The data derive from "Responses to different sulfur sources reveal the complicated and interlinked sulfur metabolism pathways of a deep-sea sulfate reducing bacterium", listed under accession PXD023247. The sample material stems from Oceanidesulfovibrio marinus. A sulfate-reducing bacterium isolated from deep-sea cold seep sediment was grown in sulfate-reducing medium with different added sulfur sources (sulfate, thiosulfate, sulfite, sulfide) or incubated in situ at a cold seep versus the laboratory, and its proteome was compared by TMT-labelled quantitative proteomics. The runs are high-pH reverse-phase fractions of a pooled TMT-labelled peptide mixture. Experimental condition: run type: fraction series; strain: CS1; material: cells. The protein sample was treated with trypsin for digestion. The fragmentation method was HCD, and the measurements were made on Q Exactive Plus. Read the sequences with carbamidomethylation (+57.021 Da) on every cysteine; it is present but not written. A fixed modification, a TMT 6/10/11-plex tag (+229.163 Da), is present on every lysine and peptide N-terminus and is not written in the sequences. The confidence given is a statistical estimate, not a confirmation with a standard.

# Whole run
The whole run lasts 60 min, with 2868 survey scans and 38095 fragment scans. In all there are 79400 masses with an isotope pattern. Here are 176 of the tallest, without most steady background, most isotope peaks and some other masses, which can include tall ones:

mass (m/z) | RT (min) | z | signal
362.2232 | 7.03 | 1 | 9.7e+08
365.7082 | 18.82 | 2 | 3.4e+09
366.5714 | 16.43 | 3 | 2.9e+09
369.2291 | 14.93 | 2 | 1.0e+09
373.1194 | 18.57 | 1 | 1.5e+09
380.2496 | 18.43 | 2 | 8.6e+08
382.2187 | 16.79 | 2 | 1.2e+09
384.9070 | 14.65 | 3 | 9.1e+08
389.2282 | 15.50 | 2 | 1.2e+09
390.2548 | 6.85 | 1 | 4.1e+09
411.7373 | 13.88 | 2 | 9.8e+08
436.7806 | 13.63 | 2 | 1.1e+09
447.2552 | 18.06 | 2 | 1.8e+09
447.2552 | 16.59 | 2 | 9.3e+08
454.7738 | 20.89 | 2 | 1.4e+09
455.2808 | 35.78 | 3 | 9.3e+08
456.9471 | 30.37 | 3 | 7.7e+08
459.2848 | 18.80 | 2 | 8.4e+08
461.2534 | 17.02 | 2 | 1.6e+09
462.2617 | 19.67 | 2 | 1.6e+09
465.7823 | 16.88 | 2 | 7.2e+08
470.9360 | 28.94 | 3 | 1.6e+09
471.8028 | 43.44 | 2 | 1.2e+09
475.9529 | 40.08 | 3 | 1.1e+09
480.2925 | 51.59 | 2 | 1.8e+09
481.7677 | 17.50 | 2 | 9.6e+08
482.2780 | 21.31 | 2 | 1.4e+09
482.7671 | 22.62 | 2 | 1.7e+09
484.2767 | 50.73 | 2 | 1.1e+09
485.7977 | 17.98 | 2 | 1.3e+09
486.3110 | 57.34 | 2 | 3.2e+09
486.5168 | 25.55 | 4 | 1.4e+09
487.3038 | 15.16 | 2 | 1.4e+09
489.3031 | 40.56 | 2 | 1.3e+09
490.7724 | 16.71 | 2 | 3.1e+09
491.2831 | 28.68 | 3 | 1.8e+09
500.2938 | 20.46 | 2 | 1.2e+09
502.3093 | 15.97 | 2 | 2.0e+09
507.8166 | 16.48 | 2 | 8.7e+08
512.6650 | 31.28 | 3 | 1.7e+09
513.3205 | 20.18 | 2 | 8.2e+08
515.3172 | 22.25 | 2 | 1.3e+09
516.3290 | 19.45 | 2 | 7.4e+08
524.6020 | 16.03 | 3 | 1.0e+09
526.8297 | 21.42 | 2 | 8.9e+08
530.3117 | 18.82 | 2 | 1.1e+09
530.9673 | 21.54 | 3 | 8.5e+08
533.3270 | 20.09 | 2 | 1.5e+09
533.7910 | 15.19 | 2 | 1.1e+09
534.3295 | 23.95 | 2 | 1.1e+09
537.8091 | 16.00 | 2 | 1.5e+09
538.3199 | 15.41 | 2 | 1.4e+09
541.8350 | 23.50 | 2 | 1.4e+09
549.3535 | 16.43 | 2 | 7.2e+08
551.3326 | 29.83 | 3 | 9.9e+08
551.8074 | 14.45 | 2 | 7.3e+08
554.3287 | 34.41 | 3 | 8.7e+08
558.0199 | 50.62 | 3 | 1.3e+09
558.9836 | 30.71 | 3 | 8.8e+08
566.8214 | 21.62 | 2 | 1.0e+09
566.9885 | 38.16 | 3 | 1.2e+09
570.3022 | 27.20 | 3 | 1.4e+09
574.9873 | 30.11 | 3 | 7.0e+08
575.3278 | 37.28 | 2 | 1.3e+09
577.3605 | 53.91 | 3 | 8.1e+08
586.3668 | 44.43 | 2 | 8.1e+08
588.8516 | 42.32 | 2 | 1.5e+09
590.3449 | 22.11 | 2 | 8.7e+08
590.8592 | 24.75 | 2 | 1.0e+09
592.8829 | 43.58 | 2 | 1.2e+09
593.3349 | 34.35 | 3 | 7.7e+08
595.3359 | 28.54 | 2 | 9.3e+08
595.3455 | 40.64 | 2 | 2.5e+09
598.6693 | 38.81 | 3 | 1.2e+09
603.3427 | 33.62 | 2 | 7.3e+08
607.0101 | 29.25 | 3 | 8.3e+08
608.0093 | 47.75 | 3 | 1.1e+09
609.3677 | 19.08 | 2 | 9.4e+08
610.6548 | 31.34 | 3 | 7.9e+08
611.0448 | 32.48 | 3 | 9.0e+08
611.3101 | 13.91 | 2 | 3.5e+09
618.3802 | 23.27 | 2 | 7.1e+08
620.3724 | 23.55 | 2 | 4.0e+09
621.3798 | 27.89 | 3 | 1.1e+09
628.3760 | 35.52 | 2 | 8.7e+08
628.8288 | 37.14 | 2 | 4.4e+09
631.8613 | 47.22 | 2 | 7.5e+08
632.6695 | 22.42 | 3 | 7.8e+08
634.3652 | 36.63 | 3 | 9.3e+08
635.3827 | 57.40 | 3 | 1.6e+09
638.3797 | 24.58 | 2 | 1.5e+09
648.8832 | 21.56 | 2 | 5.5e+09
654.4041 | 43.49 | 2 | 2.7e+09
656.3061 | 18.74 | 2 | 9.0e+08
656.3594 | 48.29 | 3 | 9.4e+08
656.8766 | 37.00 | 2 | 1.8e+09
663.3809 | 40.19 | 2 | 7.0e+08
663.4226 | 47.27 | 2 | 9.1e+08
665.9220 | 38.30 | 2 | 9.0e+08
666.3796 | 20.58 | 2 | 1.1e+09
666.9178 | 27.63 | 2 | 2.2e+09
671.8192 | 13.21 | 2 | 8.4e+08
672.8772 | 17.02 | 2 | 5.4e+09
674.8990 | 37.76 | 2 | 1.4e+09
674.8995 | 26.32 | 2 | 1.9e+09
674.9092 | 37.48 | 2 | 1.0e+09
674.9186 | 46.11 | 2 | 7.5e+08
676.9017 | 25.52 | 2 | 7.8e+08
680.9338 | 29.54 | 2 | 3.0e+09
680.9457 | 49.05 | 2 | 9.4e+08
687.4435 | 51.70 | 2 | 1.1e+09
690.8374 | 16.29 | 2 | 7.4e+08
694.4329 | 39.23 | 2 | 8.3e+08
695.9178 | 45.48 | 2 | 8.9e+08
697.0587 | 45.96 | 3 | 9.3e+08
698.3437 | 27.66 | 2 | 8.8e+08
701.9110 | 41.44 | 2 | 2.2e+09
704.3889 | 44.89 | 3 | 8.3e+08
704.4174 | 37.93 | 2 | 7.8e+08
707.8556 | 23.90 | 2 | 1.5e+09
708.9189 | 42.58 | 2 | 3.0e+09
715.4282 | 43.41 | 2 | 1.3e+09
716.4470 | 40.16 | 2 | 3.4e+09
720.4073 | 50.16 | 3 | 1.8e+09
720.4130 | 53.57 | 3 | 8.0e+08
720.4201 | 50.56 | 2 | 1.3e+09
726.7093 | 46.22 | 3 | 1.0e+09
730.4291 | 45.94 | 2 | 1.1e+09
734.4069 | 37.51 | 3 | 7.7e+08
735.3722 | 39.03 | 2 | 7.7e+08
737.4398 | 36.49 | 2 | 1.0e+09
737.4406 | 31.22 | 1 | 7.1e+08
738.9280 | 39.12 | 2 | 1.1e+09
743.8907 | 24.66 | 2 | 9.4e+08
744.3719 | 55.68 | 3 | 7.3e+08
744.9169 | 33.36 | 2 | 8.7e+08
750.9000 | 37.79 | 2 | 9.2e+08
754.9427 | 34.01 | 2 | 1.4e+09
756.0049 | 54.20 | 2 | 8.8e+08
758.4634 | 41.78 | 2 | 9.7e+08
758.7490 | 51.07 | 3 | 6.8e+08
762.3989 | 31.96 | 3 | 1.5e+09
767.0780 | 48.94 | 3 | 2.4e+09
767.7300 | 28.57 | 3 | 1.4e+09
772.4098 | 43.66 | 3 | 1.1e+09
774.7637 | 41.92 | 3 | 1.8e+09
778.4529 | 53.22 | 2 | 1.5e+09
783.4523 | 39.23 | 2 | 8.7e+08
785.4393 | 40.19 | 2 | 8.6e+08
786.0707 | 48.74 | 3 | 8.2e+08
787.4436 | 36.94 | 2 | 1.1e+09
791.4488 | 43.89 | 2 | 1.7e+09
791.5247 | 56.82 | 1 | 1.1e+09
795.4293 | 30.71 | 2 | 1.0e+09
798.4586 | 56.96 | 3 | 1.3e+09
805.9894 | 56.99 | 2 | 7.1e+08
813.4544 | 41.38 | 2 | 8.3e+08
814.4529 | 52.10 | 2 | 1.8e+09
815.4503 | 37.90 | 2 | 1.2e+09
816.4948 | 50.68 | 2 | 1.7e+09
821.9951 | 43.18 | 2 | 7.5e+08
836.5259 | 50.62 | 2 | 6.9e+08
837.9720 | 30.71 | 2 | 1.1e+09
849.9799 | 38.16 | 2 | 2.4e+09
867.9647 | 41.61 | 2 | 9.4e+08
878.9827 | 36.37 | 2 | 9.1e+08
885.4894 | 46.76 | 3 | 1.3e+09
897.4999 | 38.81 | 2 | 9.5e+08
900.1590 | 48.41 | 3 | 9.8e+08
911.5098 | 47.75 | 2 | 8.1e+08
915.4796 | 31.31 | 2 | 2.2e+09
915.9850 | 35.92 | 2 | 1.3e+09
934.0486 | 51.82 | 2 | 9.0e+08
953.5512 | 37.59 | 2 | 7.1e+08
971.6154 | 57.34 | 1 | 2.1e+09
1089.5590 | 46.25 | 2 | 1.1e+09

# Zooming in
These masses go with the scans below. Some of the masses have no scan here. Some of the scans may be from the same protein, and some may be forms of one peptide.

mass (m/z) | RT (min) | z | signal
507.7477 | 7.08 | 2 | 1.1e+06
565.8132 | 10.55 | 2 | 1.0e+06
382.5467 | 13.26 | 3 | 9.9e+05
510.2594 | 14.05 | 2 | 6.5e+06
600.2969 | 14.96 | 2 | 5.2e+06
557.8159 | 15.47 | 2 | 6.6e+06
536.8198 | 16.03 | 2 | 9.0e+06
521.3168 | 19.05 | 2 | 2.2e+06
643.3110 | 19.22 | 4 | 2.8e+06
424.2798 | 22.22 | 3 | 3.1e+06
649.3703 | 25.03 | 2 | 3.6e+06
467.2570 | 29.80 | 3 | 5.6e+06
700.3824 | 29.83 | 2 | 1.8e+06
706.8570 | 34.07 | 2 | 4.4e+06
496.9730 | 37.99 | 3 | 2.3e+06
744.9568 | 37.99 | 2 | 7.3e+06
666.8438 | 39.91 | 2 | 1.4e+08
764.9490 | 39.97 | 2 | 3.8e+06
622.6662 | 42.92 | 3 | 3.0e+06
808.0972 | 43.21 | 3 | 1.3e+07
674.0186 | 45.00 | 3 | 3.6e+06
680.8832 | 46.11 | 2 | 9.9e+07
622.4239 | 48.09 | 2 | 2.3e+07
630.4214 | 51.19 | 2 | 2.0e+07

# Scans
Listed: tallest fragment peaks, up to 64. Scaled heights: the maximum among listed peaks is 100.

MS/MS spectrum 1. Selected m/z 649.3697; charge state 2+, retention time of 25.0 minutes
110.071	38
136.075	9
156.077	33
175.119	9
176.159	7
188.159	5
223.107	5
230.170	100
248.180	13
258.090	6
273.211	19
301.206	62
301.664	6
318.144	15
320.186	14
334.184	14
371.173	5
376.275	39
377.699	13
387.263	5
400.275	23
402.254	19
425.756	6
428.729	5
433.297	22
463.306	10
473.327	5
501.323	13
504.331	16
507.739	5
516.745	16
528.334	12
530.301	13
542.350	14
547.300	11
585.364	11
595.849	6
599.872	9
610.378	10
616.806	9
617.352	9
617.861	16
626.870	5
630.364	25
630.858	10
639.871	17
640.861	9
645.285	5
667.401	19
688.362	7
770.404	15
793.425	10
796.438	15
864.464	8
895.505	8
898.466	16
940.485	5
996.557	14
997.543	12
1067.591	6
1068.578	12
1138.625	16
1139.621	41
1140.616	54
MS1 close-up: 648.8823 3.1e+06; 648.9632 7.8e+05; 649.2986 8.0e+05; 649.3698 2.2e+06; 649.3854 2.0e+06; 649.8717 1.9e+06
Candidates:
1) AVQCFSK | 0.99
Source protein: Tetratricopeptide repeat protein (E8L03_18335, A0ABX6NJD2)
Assignments: {"376.28": "y1", "463.31": "y2", "610.38": "y3", "770.40": "y4", "898.47": "y5", "301.21": "b1", "400.28": "b2", "528.33": "b3", "688.36": "b4", "273.21": "a1", "640.86": "precursor-NH3++", "230.17": "tag ion"}
Apparently also in the isolation window: ATVEYAGK/2 at m/z 648.88, with b2 402.25, y2 433.30, b3 501.32, y3 504.33, b4 630.36, b5 793.43, y5 796.44, b6 864.46, y6 895.51, y7 996.56

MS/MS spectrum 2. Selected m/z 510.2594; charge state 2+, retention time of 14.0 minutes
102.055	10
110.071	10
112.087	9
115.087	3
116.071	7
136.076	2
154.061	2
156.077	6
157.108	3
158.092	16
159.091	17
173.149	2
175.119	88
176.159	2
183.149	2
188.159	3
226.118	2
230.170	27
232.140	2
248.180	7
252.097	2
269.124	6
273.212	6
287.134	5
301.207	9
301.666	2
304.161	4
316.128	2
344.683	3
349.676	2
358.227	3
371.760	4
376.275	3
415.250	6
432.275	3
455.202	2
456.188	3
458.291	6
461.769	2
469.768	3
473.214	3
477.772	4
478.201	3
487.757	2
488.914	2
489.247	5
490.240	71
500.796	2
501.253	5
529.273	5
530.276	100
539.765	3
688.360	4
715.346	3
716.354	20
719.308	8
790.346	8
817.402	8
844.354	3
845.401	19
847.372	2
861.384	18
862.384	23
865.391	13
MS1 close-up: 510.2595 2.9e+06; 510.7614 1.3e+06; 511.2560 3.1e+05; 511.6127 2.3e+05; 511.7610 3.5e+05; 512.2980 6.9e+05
Candidates:
1) AGGDWER | 0.99
Source protein: Tetratricopeptide repeat protein (E8L03_18335, A0ABX6NJD2)
Assignments: {"175.12": "y1", "304.16": "y2", "490.24": "y3", "719.31": "y6", "301.21": "b1", "358.23": "b2", "415.25": "b3", "530.28": "b4", "716.35": "b5", "845.40": "b6", "157.11": "y1-H2O", "158.09": "y1-NH3", "287.13": "y2-NH3", "473.21": "y3-NH3", "273.21": "a1", "688.36": "a5", "817.40": "a6", "501.25": "precursor-H2O++", "316.13": "internal WE", "102.06": "imm. E", "112.09": "imm. R-NH3", "159.09": "imm. W", "230.17": "tag ion"}

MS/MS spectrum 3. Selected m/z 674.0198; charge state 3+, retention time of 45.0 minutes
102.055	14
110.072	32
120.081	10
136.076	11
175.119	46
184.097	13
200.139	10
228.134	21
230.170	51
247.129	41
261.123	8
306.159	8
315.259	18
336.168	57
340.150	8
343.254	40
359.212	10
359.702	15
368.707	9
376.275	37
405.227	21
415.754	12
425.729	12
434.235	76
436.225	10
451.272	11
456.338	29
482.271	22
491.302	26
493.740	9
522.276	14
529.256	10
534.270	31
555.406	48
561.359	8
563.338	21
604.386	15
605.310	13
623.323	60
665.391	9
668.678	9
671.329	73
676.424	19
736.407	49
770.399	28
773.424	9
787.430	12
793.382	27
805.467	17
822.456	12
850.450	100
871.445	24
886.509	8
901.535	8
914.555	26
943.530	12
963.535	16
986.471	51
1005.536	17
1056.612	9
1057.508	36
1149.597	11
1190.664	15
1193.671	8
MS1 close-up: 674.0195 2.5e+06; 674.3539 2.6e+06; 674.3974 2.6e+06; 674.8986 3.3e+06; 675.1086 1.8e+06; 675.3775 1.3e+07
Candidates:
1) EYTLNLADTVHEVMR | 0.99
Source protein: Arginase family protein (E8L03_05785, A0ABX6ND08)
Assignments: {"175.12": "y1", "306.16": "y2", "405.23": "y3", "534.27": "y4", "671.33": "y5", "336.17": "y5++", "770.40": "y6", "871.45": "y7", "436.23": "y7++", "986.47": "y8", "493.74": "y8++", "1057.51": "y9", "529.26": "y9++", "359.21": "b1", "522.28": "b2", "623.32": "b3", "736.41": "b4", "850.45": "b5", "963.54": "b6", "1149.60": "b8", "605.31": "b3-H2O", "200.14": "internal LN-CO", "228.13": "internal LN", "102.06": "imm. E", "110.07": "imm. H", "136.08": "imm. Y", "230.17": "tag ion"}
Apparently also in the isolation window: IYGIEEGNDGNQIIQAM[Oxidation]IDK/4 at m/z 674.61, with y1 376.28, y2 491.30, b3 563.34, y3 604.39, b4 676.42, b5 805.47, y5 822.46

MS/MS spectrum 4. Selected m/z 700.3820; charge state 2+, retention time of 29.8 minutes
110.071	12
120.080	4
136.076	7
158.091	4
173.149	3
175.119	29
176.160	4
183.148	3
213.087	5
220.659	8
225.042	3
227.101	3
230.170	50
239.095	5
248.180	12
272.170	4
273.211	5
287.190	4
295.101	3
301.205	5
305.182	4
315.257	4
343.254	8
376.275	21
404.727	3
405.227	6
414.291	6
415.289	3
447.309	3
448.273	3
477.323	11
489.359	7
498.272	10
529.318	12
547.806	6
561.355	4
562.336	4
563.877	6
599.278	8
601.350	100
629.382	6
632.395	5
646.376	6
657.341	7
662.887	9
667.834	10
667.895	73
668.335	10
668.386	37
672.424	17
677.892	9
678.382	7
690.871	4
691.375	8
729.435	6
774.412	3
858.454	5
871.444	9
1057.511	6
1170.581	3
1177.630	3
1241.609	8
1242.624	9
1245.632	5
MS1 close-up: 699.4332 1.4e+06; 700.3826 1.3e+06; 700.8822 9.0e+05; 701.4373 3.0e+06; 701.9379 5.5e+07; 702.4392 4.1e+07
Against scan 3, the neutral mass is about 620.29 Da lighter. Recurring here: that scan's y1, y3, y7 and y9. Shifted by that mass: scan 3's b6 to 343.25 (b1 here), b8 to 529.32 (b3 here).
Candidates:
1) LADTVHEVMR | 0.99
Source protein: Arginase family protein (E8L03_05785, A0ABX6ND08)
Assignments: {"175.12": "y1", "405.23": "y3", "871.44": "y7", "1057.51": "y9", "343.25": "b1", "414.29": "b2", "529.32": "b3", "729.44": "b5", "498.27": "b7++", "547.81": "b8++", "158.09": "y1-NH3", "315.26": "a1", "691.38": "precursor-H2O++", "110.07": "imm. H", "230.17": "tag ion"}

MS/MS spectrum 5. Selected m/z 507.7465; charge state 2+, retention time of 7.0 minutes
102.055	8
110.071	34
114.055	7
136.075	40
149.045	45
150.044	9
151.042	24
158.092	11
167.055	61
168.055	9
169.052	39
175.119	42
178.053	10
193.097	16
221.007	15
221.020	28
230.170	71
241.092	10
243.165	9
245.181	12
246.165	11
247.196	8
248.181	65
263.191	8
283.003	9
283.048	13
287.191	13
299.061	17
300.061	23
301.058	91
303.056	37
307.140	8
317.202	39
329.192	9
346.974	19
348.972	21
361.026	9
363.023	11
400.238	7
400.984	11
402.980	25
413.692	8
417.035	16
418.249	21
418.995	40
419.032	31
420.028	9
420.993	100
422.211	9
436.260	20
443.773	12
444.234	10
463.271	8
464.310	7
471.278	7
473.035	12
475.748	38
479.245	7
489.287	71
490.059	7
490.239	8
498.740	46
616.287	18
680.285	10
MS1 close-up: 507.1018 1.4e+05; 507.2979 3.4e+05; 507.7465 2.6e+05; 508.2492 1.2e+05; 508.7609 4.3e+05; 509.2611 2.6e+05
Candidates: not identified

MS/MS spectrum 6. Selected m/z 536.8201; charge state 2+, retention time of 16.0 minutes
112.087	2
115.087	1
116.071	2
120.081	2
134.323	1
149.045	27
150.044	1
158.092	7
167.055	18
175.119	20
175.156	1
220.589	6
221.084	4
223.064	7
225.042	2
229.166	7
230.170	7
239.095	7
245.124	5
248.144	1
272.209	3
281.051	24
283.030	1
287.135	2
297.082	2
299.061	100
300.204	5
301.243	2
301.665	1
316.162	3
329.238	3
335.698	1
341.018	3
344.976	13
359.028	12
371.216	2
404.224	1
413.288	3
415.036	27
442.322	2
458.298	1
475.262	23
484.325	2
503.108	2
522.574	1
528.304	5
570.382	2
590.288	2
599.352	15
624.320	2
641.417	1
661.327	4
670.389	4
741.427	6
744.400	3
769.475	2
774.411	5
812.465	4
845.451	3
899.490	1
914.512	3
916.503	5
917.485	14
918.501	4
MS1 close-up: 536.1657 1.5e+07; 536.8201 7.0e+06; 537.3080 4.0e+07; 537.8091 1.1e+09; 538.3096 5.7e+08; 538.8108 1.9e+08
Candidates:
1) VLQAQER | 0.90
Source protein: Tetratricopeptide repeat protein (E8L03_18335, A0ABX6NJD2)
Assignments: {"175.12": "y1", "316.16": "y5++", "744.40": "y6", "329.24": "b1", "442.32": "b2", "570.38": "b3", "641.42": "b4", "769.48": "b5", "158.09": "y1-NH3", "287.14": "y2-NH3", "301.24": "a1", "528.30": "precursor-NH3++", "112.09": "imm. R-NH3", "230.17": "tag ion"}
Apparently also in the isolation window: ALADAAASR/2 at m/z 537.81, with y4 404.22, y5 475.26, y6 590.29, y7 661.33, y8 774.41

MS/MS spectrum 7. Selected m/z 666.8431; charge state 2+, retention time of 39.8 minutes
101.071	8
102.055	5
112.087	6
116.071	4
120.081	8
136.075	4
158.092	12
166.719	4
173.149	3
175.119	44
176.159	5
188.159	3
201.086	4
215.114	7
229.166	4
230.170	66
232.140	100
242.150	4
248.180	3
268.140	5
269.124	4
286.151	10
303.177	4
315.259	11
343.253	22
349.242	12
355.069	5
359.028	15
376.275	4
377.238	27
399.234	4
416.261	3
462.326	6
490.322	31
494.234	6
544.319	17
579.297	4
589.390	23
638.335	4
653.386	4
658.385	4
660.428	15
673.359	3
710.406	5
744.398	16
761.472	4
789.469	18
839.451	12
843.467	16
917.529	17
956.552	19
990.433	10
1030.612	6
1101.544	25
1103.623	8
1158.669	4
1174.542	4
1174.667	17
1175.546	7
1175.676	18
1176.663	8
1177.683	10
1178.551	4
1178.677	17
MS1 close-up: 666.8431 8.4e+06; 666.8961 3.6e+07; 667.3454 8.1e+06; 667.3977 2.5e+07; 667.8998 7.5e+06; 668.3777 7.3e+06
Candidates:
1) IFYGEFDGR | 0.99
Source protein: YjbQ family protein (DQK91_00015, A0A6P1ZP61)
Assignments: {"175.12": "y1", "232.14": "y2", "494.23": "y4", "990.43": "y8", "343.25": "b1", "490.32": "b2", "653.39": "b3", "710.41": "b4", "839.45": "b5", "1101.54": "b7", "158.09": "y1-NH3", "215.11": "y2-NH3", "315.26": "a1", "462.33": "a2", "102.06": "imm. E", "112.09": "imm. R-NH3", "120.08": "imm. F", "136.08": "imm. Y", "230.17": "tag ion"}

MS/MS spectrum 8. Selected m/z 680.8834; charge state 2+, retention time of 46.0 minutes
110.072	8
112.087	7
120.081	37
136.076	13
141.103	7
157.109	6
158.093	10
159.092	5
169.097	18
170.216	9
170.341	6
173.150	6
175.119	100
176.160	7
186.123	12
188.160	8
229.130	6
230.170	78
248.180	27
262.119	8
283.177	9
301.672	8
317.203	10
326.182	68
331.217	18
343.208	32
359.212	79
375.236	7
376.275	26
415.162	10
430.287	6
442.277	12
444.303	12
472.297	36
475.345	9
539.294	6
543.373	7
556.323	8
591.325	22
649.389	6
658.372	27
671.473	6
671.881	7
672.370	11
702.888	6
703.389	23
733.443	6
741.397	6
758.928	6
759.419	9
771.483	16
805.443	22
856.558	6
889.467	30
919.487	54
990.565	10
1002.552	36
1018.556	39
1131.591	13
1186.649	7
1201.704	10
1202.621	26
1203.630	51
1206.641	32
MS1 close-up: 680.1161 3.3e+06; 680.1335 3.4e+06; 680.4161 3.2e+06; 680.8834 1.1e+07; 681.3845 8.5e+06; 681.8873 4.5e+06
Candidates:
1) ELWFNVPAR | 0.99
Source protein: YjbQ family protein (DQK91_00015, A0A6P1ZP61)
Assignments: {"175.12": "y1", "343.21": "y3", "442.28": "y4", "556.32": "y5", "703.39": "y6", "889.47": "y7", "1002.55": "y8", "359.21": "b1", "472.30": "b2", "658.37": "b3", "805.44": "b4", "919.49": "b5", "1018.56": "b6", "1186.65": "b8", "157.11": "y1-H2O", "158.09": "y1-NH3", "229.13": "y2-NH3", "326.18": "y3-NH3", "539.29": "y5-NH3", "331.22": "a1", "444.30": "a2", "990.57": "a6", "671.88": "precursor-H2O++", "672.37": "precursor-NH3++", "141.10": "internal PA-CO", "169.10": "internal PA", "262.12": "internal FN", "112.09": "imm. R-NH3", "120.08": "imm. F", "159.09": "imm. W", "230.17": "tag ion"}

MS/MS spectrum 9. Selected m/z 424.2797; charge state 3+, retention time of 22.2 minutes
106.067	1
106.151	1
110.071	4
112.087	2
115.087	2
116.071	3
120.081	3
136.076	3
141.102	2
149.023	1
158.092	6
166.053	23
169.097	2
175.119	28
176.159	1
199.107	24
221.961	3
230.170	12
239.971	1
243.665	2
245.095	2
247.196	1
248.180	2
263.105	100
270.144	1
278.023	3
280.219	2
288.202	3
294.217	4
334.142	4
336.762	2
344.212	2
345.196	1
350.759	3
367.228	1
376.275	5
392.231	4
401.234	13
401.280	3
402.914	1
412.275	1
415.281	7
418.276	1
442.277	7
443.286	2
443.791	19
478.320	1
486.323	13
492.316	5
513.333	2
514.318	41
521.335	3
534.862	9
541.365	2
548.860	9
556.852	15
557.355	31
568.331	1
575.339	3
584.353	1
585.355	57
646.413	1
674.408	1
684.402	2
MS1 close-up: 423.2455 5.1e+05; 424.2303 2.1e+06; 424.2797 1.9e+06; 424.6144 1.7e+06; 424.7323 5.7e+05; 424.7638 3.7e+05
Candidates:
1) KLEGPLR | 0.99
Source protein: Tetratricopeptide repeat protein (E8L03_18335, A0ABX6NJD2)
Assignments: {"175.12": "y1", "288.20": "y2", "442.28": "y4", "684.40": "y6", "294.22": "b1++", "350.76": "b2++", "415.28": "b3++", "443.79": "b4++", "492.32": "b5++", "548.86": "b6++", "158.09": "y1-NH3", "418.28": "precursor-H2O+++", "112.09": "imm. R-NH3", "230.17": "tag ion"}

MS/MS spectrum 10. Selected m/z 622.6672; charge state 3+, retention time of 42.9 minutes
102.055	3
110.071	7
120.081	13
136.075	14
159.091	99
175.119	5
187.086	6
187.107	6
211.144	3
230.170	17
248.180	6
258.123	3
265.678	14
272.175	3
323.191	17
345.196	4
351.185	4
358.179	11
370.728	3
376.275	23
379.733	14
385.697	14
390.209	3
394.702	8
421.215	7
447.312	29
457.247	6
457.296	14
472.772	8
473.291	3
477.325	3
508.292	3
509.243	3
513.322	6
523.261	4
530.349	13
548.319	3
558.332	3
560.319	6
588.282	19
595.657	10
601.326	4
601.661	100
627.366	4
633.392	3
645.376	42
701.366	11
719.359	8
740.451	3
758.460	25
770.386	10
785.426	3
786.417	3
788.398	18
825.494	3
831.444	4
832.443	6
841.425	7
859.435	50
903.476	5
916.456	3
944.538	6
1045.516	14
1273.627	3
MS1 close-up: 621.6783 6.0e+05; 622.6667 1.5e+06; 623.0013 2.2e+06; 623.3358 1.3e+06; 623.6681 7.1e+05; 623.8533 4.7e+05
Candidates:
1) GERM[Oxidation]MEQLNSLRR with an M+1 precursor | 0.20
2) GERMM[Oxidation]EQLNSLRR with an M+1 precursor | 0.05
The doubt is over which residue is modified.
Source protein: Class I SAM-dependent methyltransferase (E8L03_02225, A0ABX6NB47), if the peptide is right
Assignments under the best match: {"175.12": "y1", "645.38": "y5", "323.19": "y5++", "758.46": "y6", "379.73": "y6++", "513.32": "y4-H2O", "627.37": "y5-H2O", "740.45": "y6-H2O", "370.73": "y6-H2O++", "351.19": "b4-H2O++", "102.06": "imm. E", "230.17": "tag ion"}

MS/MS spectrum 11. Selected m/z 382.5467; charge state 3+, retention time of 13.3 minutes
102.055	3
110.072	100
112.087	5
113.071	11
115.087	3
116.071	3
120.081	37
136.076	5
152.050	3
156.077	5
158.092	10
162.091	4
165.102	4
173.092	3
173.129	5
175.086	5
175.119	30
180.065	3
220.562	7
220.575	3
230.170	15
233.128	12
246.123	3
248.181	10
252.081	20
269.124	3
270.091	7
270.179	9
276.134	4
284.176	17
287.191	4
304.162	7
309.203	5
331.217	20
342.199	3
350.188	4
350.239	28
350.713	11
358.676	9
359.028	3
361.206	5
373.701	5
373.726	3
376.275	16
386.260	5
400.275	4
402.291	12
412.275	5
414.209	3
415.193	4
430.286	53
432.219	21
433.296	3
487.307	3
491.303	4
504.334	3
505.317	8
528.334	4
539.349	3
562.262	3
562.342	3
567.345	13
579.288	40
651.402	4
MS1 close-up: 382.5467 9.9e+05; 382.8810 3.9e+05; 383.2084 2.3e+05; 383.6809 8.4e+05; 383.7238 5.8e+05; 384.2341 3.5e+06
Candidates:
1) TVHFQER | 0.99
Source protein: Tetratricopeptide repeat protein (E8L03_18335, A0ABX6NJD2)
Assignments: {"175.12": "y1", "304.16": "y2", "432.22": "y3", "579.29": "y4", "358.68": "y5++", "331.22": "b1", "430.29": "b2", "567.35": "b3", "284.18": "b3++", "158.09": "y1-NH3", "414.21": "y3-H2O", "415.19": "y3-NH3", "562.26": "y4-NH3", "412.28": "b2-H2O", "402.29": "a2", "539.35": "a3", "276.13": "internal FQ", "102.06": "imm. E", "110.07": "imm. H", "112.09": "imm. R-NH3", "120.08": "imm. F", "230.17": "tag ion"}

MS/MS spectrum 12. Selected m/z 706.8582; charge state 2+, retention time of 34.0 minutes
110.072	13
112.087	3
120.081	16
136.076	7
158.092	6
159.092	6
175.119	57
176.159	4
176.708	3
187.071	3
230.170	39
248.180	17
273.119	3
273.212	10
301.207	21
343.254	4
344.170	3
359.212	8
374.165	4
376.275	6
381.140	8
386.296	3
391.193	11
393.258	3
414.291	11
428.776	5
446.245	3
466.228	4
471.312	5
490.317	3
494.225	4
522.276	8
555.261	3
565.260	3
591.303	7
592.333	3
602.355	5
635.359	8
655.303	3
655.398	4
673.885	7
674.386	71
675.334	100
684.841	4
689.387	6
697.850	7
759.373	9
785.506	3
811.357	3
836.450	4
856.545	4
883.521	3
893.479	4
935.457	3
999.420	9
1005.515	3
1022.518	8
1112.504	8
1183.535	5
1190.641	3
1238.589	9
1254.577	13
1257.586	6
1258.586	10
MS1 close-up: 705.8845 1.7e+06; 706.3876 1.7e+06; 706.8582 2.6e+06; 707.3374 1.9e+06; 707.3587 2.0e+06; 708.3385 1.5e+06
Candidates:
1) ALGMSFGETDR | 0.99
Source protein: DNA polymerase III subunit alpha (dnaE, A0A6M4XA19)
Assignments: {"175.12": "y1", "391.19": "y3", "811.36": "y7", "999.42": "y9", "1112.50": "y10", "301.21": "b1", "414.29": "b2", "471.31": "b3", "602.36": "b4", "689.39": "b5", "836.45": "b6", "893.48": "b7", "1022.52": "b8", "1238.59": "b10", "158.09": "y1-NH3", "273.12": "y2-NH3", "374.17": "y3-NH3", "273.21": "a1", "386.30": "a2", "697.85": "precursor-H2O++", "112.09": "imm. R-NH3", "120.08": "imm. F", "230.17": "tag ion"}

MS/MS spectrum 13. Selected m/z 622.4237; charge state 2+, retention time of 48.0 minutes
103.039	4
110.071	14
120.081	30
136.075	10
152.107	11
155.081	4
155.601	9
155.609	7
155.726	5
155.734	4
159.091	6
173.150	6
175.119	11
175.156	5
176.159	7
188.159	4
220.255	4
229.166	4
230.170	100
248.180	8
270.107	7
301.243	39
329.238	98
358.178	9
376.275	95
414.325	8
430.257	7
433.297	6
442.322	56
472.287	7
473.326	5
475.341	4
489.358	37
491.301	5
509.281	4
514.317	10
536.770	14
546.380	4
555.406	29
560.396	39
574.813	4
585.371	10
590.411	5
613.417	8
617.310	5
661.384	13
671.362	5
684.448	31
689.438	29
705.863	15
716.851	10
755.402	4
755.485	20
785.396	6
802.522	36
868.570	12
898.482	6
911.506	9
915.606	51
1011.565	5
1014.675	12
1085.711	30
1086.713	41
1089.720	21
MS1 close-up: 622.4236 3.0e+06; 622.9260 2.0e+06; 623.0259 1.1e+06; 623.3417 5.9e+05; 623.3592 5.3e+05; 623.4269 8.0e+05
Candidates:
1) VILEALK | 0.99
Source protein: Tetratricopeptide repeat protein (E8L03_18335, A0ABX6NJD2)
Assignments: {"376.28": "y1", "489.36": "y2", "560.40": "y3", "689.44": "y4", "802.52": "y5", "915.61": "y6", "329.24": "b1", "442.32": "b2", "555.41": "b3", "684.45": "b4", "755.49": "b5", "868.57": "b6", "301.24": "a1", "414.33": "a2", "613.42": "precursor-H2O++", "230.17": "tag ion"}

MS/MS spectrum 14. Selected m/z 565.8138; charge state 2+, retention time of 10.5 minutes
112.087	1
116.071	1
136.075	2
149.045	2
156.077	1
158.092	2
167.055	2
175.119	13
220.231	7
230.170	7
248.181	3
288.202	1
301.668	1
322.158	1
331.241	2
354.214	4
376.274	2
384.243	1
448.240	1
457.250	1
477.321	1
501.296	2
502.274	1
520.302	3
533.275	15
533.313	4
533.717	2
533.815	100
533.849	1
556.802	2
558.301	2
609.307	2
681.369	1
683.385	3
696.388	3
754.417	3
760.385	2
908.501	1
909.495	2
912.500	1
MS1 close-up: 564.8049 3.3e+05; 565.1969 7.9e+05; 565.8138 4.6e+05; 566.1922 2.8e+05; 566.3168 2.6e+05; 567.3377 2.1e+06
Candidates:
1) M[Oxidation]APSQPVR | 0.90
Source protein: SPOR domain-containing protein (DQK91_00675, A0A6P1ZL11)
Assignments: {"175.12": "y1", "683.39": "y6", "754.42": "y7", "448.24": "b2", "760.39": "b5", "158.09": "y1-NH3", "354.21": "y3-NH3", "384.24": "b2-CH4SO", "696.39": "b5-CH4SO", "533.82": "precursor-CH4SO++", "556.80": "precursor-H2O++", "112.09": "imm. R-NH3", "230.17": "tag ion"}

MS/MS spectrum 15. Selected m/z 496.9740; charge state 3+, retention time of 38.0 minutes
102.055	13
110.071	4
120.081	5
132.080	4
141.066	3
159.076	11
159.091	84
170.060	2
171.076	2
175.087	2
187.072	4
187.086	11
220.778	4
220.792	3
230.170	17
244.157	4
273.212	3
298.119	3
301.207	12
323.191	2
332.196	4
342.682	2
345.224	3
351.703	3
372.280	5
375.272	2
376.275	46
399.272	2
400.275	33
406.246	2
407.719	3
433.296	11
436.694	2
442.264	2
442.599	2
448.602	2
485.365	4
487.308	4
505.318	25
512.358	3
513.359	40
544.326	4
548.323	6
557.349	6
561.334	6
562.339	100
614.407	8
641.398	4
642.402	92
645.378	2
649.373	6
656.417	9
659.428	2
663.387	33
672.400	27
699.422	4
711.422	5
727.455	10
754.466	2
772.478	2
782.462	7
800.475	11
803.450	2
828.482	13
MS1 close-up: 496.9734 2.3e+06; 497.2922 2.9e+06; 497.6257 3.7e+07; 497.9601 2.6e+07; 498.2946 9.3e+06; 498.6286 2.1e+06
Candidates:
1) EVVVAITDGK | 0.90
Source protein: YjbQ family protein (DQK91_00015, A0A6P1ZP61)
Assignments: {"376.28": "y1", "433.30": "y2", "548.32": "y3", "649.37": "y4", "557.35": "b3", "656.42": "b4", "727.46": "b5", "102.06": "imm. E", "230.17": "tag ion"}
Apparently also in the isolation window: AVIEWTGEK/3 at m/z 497.63, with b2 400.28, y2 505.32, b3 513.36, y3 562.34, b4 642.40, y4 663.39, b5 828.48

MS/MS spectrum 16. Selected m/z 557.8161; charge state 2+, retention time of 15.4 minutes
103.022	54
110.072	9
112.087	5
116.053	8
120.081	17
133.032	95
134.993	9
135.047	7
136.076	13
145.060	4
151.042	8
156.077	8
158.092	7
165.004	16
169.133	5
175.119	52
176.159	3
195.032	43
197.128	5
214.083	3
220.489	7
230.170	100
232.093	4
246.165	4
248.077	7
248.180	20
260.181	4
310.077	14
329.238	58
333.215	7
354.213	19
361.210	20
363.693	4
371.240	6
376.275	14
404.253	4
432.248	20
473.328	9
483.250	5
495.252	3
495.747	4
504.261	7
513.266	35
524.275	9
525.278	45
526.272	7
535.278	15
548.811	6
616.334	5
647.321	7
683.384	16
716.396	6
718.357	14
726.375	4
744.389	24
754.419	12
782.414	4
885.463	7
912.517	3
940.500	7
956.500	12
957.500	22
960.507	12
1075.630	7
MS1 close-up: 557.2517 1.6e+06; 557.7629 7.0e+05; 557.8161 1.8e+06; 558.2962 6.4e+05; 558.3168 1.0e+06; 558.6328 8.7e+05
Compared with scan 14, this peptide measures about 16.00 Da lighter. Shared peaks include scan 14's y1, y6 and y7. Shifted by that mass: that scan's b2 to 432.25, b5 to 744.39.
Candidates:
1) MAPSQPVR | 0.99
Source protein: SPOR domain-containing protein (DQK91_00675, A0A6P1ZL11)
Assignments: {"175.12": "y1", "371.24": "y3", "683.38": "y6", "754.42": "y7", "361.21": "b1", "432.25": "b2", "616.33": "b4", "744.39": "b5", "158.09": "y1-NH3", "354.21": "y3-NH3", "726.38": "b5-H2O", "333.22": "a1", "404.25": "a2", "716.40": "a5", "548.81": "precursor-H2O++", "112.09": "imm. R-NH3", "230.17": "tag ion"}

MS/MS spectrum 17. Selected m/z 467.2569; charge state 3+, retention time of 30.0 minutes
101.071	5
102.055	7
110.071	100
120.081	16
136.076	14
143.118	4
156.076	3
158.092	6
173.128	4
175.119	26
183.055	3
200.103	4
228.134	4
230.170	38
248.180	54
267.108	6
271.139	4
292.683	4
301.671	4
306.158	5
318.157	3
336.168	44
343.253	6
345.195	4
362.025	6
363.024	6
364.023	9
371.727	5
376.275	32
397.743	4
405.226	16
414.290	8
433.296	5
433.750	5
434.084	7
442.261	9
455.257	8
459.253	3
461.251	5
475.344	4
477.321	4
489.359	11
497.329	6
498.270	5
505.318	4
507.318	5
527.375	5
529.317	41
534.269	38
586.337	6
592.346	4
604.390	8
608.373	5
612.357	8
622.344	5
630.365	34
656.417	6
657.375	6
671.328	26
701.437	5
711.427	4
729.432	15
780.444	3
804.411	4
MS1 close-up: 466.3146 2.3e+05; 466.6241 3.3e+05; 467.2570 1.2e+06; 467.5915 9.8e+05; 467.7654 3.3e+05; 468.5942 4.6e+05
Same neutral mass as scan 4, in a different charge state and at about the same time. Shared peaks include that scan's b1, b2, b3, b5, b7++, y1 and y3.
Candidates:
1) LADTVHEVMR | 0.99
Source protein: Arginase family protein (E8L03_05785, A0ABX6ND08)
Assignments: {"175.12": "y1", "306.16": "y2", "405.23": "y3", "534.27": "y4", "671.33": "y5", "336.17": "y5++", "343.25": "b1", "414.29": "b2", "529.32": "b3", "630.37": "b4", "729.43": "b5", "433.75": "b6++", "498.27": "b7++", "158.09": "y1-NH3", "612.36": "b4-H2O", "711.43": "b5-H2O", "701.44": "a5", "461.25": "precursor-H2O+++", "267.11": "internal HE", "102.06": "imm. E", "110.07": "imm. H", "230.17": "tag ion"}

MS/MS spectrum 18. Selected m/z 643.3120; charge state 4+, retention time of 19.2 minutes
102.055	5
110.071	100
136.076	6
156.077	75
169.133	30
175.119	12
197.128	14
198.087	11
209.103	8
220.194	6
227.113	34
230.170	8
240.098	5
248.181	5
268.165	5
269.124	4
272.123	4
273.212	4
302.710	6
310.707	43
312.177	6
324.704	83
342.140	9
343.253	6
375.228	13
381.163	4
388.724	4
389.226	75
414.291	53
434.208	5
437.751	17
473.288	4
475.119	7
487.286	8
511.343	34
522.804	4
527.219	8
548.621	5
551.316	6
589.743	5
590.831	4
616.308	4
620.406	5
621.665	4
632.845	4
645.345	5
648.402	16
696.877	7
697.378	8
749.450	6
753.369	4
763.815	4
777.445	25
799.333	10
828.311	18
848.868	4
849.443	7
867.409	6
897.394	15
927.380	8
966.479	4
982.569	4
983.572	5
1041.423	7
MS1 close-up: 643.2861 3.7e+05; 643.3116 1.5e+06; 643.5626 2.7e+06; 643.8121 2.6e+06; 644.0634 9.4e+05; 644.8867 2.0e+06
Candidates:
1) LAPHEPVAGYQHNVGEDNADAH | 0.99
Source protein: YjbQ family protein (DQK91_00015, A0A6P1ZP61)
Assignments: {"156.08": "y1", "227.11": "y2", "342.14": "y3", "527.22": "y5", "828.31": "y8", "927.38": "y9", "1041.42": "y10", "589.74": "y11++", "763.82": "y14++", "799.33": "y15++", "848.87": "y16++", "897.39": "y17++", "343.25": "b1", "414.29": "b2", "511.34": "b3", "648.40": "b4", "324.70": "b4++", "777.45": "b5", "389.23": "b5++", "437.75": "b6++", "487.29": "b7++", "522.80": "b8++", "551.32": "b9++", "632.85": "b10++", "696.88": "b11++", "548.62": "b13+++", "209.10": "y2-H2O", "198.09": "y4-H2O++", "620.41": "a4", "749.45": "a5", "169.13": "internal PV-CO", "197.13": "internal PV", "268.17": "internal PVA", "616.31": "internal PVAGYQ", "102.06": "imm. E", "110.07": "imm. H", "136.08": "imm. Y", "230.17": "tag ion", "697.38": "b11++ isotope"}

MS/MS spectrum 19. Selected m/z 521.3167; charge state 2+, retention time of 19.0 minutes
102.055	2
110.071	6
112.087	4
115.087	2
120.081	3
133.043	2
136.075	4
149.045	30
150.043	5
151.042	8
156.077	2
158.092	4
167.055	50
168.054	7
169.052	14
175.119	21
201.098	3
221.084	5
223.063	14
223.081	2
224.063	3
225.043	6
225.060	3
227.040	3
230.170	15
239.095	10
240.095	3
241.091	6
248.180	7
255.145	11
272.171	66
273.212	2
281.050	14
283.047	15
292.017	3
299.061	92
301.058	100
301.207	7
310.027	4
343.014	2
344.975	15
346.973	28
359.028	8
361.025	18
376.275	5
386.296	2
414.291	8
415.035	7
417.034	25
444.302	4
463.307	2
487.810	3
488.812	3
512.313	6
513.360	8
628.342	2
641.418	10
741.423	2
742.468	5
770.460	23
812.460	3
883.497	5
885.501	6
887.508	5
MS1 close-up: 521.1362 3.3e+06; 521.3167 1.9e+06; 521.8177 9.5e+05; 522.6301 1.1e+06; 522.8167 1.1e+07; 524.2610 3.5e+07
Candidates:
1) ALVQEPR | 0.99
Source protein: ABC transporter ATP-binding protein (DQK91_11170, A0A6P1ZGA4)
Assignments: {"175.12": "y1", "272.17": "y2", "628.34": "y5", "741.42": "y6", "301.21": "b1", "414.29": "b2", "513.36": "b3", "641.42": "b4", "770.46": "b5", "158.09": "y1-NH3", "255.15": "y2-NH3", "273.21": "a1", "386.30": "a2", "742.47": "a5", "512.31": "precursor-H2O++", "102.06": "imm. E", "112.09": "imm. R-NH3", "230.17": "tag ion"}

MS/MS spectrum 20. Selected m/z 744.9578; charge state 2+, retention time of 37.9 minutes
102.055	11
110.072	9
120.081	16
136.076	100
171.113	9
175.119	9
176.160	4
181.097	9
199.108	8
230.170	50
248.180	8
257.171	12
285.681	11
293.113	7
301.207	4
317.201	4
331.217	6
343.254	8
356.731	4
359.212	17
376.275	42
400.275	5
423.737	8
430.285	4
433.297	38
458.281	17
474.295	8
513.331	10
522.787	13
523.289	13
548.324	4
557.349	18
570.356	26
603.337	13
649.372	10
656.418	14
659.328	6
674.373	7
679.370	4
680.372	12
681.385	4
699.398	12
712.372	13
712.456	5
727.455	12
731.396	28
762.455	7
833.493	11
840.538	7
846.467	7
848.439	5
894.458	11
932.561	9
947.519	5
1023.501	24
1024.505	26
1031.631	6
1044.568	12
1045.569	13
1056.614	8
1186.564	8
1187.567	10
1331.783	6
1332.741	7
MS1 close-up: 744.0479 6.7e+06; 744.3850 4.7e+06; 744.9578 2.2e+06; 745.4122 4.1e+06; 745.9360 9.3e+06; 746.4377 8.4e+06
Same neutral mass as scan 15, at another charge and at about the same time. The peaks in common include that scan's b3, b4, b5, y1, y2, y3 and y4.
Candidates:
1) EVVVAITDGK | 0.99
Source protein: YjbQ family protein (DQK91_00015, A0A6P1ZP61)
Assignments: {"376.28": "y1", "433.30": "y2", "548.32": "y3", "649.37": "y4", "762.46": "y5", "833.49": "y6", "932.56": "y7", "1031.63": "y8", "359.21": "b1", "458.28": "b2", "557.35": "b3", "656.42": "b4", "727.46": "b5", "840.54": "b6", "1056.61": "b8", "331.22": "a1", "430.29": "a2", "102.06": "imm. E", "230.17": "tag ion"}
Apparently also in the isolation window: LMEQYEYPTFEGHK/3 at m/z 744.05, with b2 474.30, y2 513.33, y3 570.36, b3 603.34, y4 699.40, b4 731.40, y5 846.47, b5 894.46, y6 947.52, b6 1023.50, y7 1044.57, b7 1186.56

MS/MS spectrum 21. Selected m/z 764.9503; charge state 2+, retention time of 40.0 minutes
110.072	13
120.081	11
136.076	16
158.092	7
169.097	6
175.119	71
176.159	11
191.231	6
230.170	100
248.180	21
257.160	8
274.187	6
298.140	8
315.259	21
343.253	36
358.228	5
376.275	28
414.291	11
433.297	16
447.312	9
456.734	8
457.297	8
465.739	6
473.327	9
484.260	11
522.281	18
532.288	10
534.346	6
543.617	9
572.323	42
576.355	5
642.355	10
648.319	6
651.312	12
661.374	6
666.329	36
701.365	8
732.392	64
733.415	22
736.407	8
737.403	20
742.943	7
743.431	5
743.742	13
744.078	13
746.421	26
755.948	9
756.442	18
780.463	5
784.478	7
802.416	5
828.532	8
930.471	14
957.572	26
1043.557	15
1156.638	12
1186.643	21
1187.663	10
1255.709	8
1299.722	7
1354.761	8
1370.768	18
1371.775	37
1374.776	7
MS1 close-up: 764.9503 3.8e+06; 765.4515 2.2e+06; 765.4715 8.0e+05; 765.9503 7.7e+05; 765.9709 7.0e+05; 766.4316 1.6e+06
Candidates:
1) INDETQLLVVR | 0.99
Source protein: Flagellar L-ring protein (flgH, A0A6P1ZK49)
Assignments: {"175.12": "y1", "274.19": "y2", "828.53": "y7", "957.57": "y8", "1186.64": "y10", "343.25": "b1", "457.30": "b2", "572.32": "b3", "701.37": "b4", "802.42": "b5", "930.47": "b6", "1043.56": "b7", "1156.64": "b8", "1255.71": "b9", "158.09": "y1-NH3", "257.16": "y2-NH3", "315.26": "a1", "755.95": "precursor-H2O++", "756.44": "precursor-NH3++", "230.17": "tag ion"}

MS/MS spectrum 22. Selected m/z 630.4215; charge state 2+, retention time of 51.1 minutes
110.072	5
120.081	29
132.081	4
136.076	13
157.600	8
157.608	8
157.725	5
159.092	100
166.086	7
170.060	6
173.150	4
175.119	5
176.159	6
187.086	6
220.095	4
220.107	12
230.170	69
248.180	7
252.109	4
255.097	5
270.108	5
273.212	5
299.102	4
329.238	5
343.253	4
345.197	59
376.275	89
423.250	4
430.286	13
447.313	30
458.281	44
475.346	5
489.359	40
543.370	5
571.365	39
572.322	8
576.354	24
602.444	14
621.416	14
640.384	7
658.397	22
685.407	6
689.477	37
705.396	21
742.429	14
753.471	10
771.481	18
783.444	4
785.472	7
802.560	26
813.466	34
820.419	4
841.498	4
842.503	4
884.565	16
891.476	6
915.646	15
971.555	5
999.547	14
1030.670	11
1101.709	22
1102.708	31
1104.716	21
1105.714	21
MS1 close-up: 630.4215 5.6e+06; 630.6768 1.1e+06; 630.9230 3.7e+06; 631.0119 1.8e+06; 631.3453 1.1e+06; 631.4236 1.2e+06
Candidates:
1) DILSIIK | 0.99
Source protein: histidine kinase (DQK91_14750, A0A6P1ZI22)
Assignments: {"376.28": "y1", "489.36": "y2", "602.44": "y3", "689.48": "y4", "802.56": "y5", "915.65": "y6", "345.20": "b1", "458.28": "b2", "571.37": "b3", "658.40": "b4", "771.48": "b5", "884.57": "b6", "640.38": "b4-H2O", "753.47": "b5-H2O", "430.29": "a2", "543.37": "a3", "621.42": "precursor-H2O++", "230.17": "tag ion"}

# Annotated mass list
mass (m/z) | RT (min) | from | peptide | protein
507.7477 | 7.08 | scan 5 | not assigned | -
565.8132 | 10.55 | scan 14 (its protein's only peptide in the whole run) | M[Oxidation]APSQPVR | SPOR domain-containing protein (A0A6P1ZL11) (rests on one peptide)
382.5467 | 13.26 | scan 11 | TVHFQER | Tetratricopeptide repeat protein (A0ABX6NJD2)
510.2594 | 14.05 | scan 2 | AGGDWER | Tetratricopeptide repeat protein (A0ABX6NJD2)
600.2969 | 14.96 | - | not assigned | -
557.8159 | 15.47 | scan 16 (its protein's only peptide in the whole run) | MAPSQPVR | SPOR domain-containing protein (A0A6P1ZL11) (rests on one peptide)
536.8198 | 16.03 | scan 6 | VLQAQER | Tetratricopeptide repeat protein (A0ABX6NJD2)
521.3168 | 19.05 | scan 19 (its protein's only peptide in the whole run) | ALVQEPR | ABC transporter ATP-binding protein (A0A6P1ZGA4) (rests on one peptide)
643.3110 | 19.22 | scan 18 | LAPHEPVAGYQHNVGEDNADAH | YjbQ family protein (A0A6P1ZP61)
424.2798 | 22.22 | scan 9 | KLEGPLR | Tetratricopeptide repeat protein (A0ABX6NJD2)
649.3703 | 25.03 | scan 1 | AVQCFSK | Tetratricopeptide repeat protein (A0ABX6NJD2)
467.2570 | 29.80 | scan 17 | LADTVHEVMR | Arginase family protein (A0ABX6ND08)
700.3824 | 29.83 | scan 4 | LADTVHEVMR | Arginase family protein (A0ABX6ND08)
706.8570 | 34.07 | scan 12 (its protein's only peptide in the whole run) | ALGMSFGETDR | dnaE (rests on one peptide)
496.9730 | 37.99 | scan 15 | EVVVAITDGK | YjbQ family protein (A0A6P1ZP61)
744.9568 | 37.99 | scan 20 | EVVVAITDGK | YjbQ family protein (A0A6P1ZP61)
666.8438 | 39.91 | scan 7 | IFYGEFDGR | YjbQ family protein (A0A6P1ZP61)
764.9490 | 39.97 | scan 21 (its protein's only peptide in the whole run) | INDETQLLVVR | flgH (rests on one peptide)
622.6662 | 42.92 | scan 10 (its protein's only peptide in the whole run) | GERM[Oxidation]MEQLNSLRR with an M+1 precursor (only a guess) | Class I SAM-dependent methyltransferase (A0ABX6NB47), if the peptide is right (rests on one peptide)
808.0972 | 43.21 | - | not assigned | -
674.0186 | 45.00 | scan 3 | EYTLNLADTVHEVMR | Arginase family protein (A0ABX6ND08)
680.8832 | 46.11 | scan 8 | ELWFNVPAR | YjbQ family protein (A0A6P1ZP61)
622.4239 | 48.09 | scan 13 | VILEALK | Tetratricopeptide repeat protein (A0ABX6NJD2)
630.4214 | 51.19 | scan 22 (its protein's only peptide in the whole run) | DILSIIK | histidine kinase (A0A6P1ZI22) (rests on one peptide)

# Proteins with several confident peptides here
- Scans 1, 2, 6, 9, 11 and 13: 6 peptides of Tetratricopeptide repeat protein (E8L03_18335, A0ABX6NJD2). These scans cover residues 45-51, 234-247, 301-307, 452-458 and 550-556 of its 707 residues.
- Scans 3, 4 and 17: 2 peptides of Arginase family protein (E8L03_05785, A0ABX6ND08). These scans cover residues 80-94 of its 305 residues.
- Scans 7, 8, 15, 18 and 20: 4 peptides of YjbQ family protein (DQK91_00015, A0A6P1ZP61). These scans cover residues 7-15, 70-91, 100-109 and 118-126 of its 138 residues.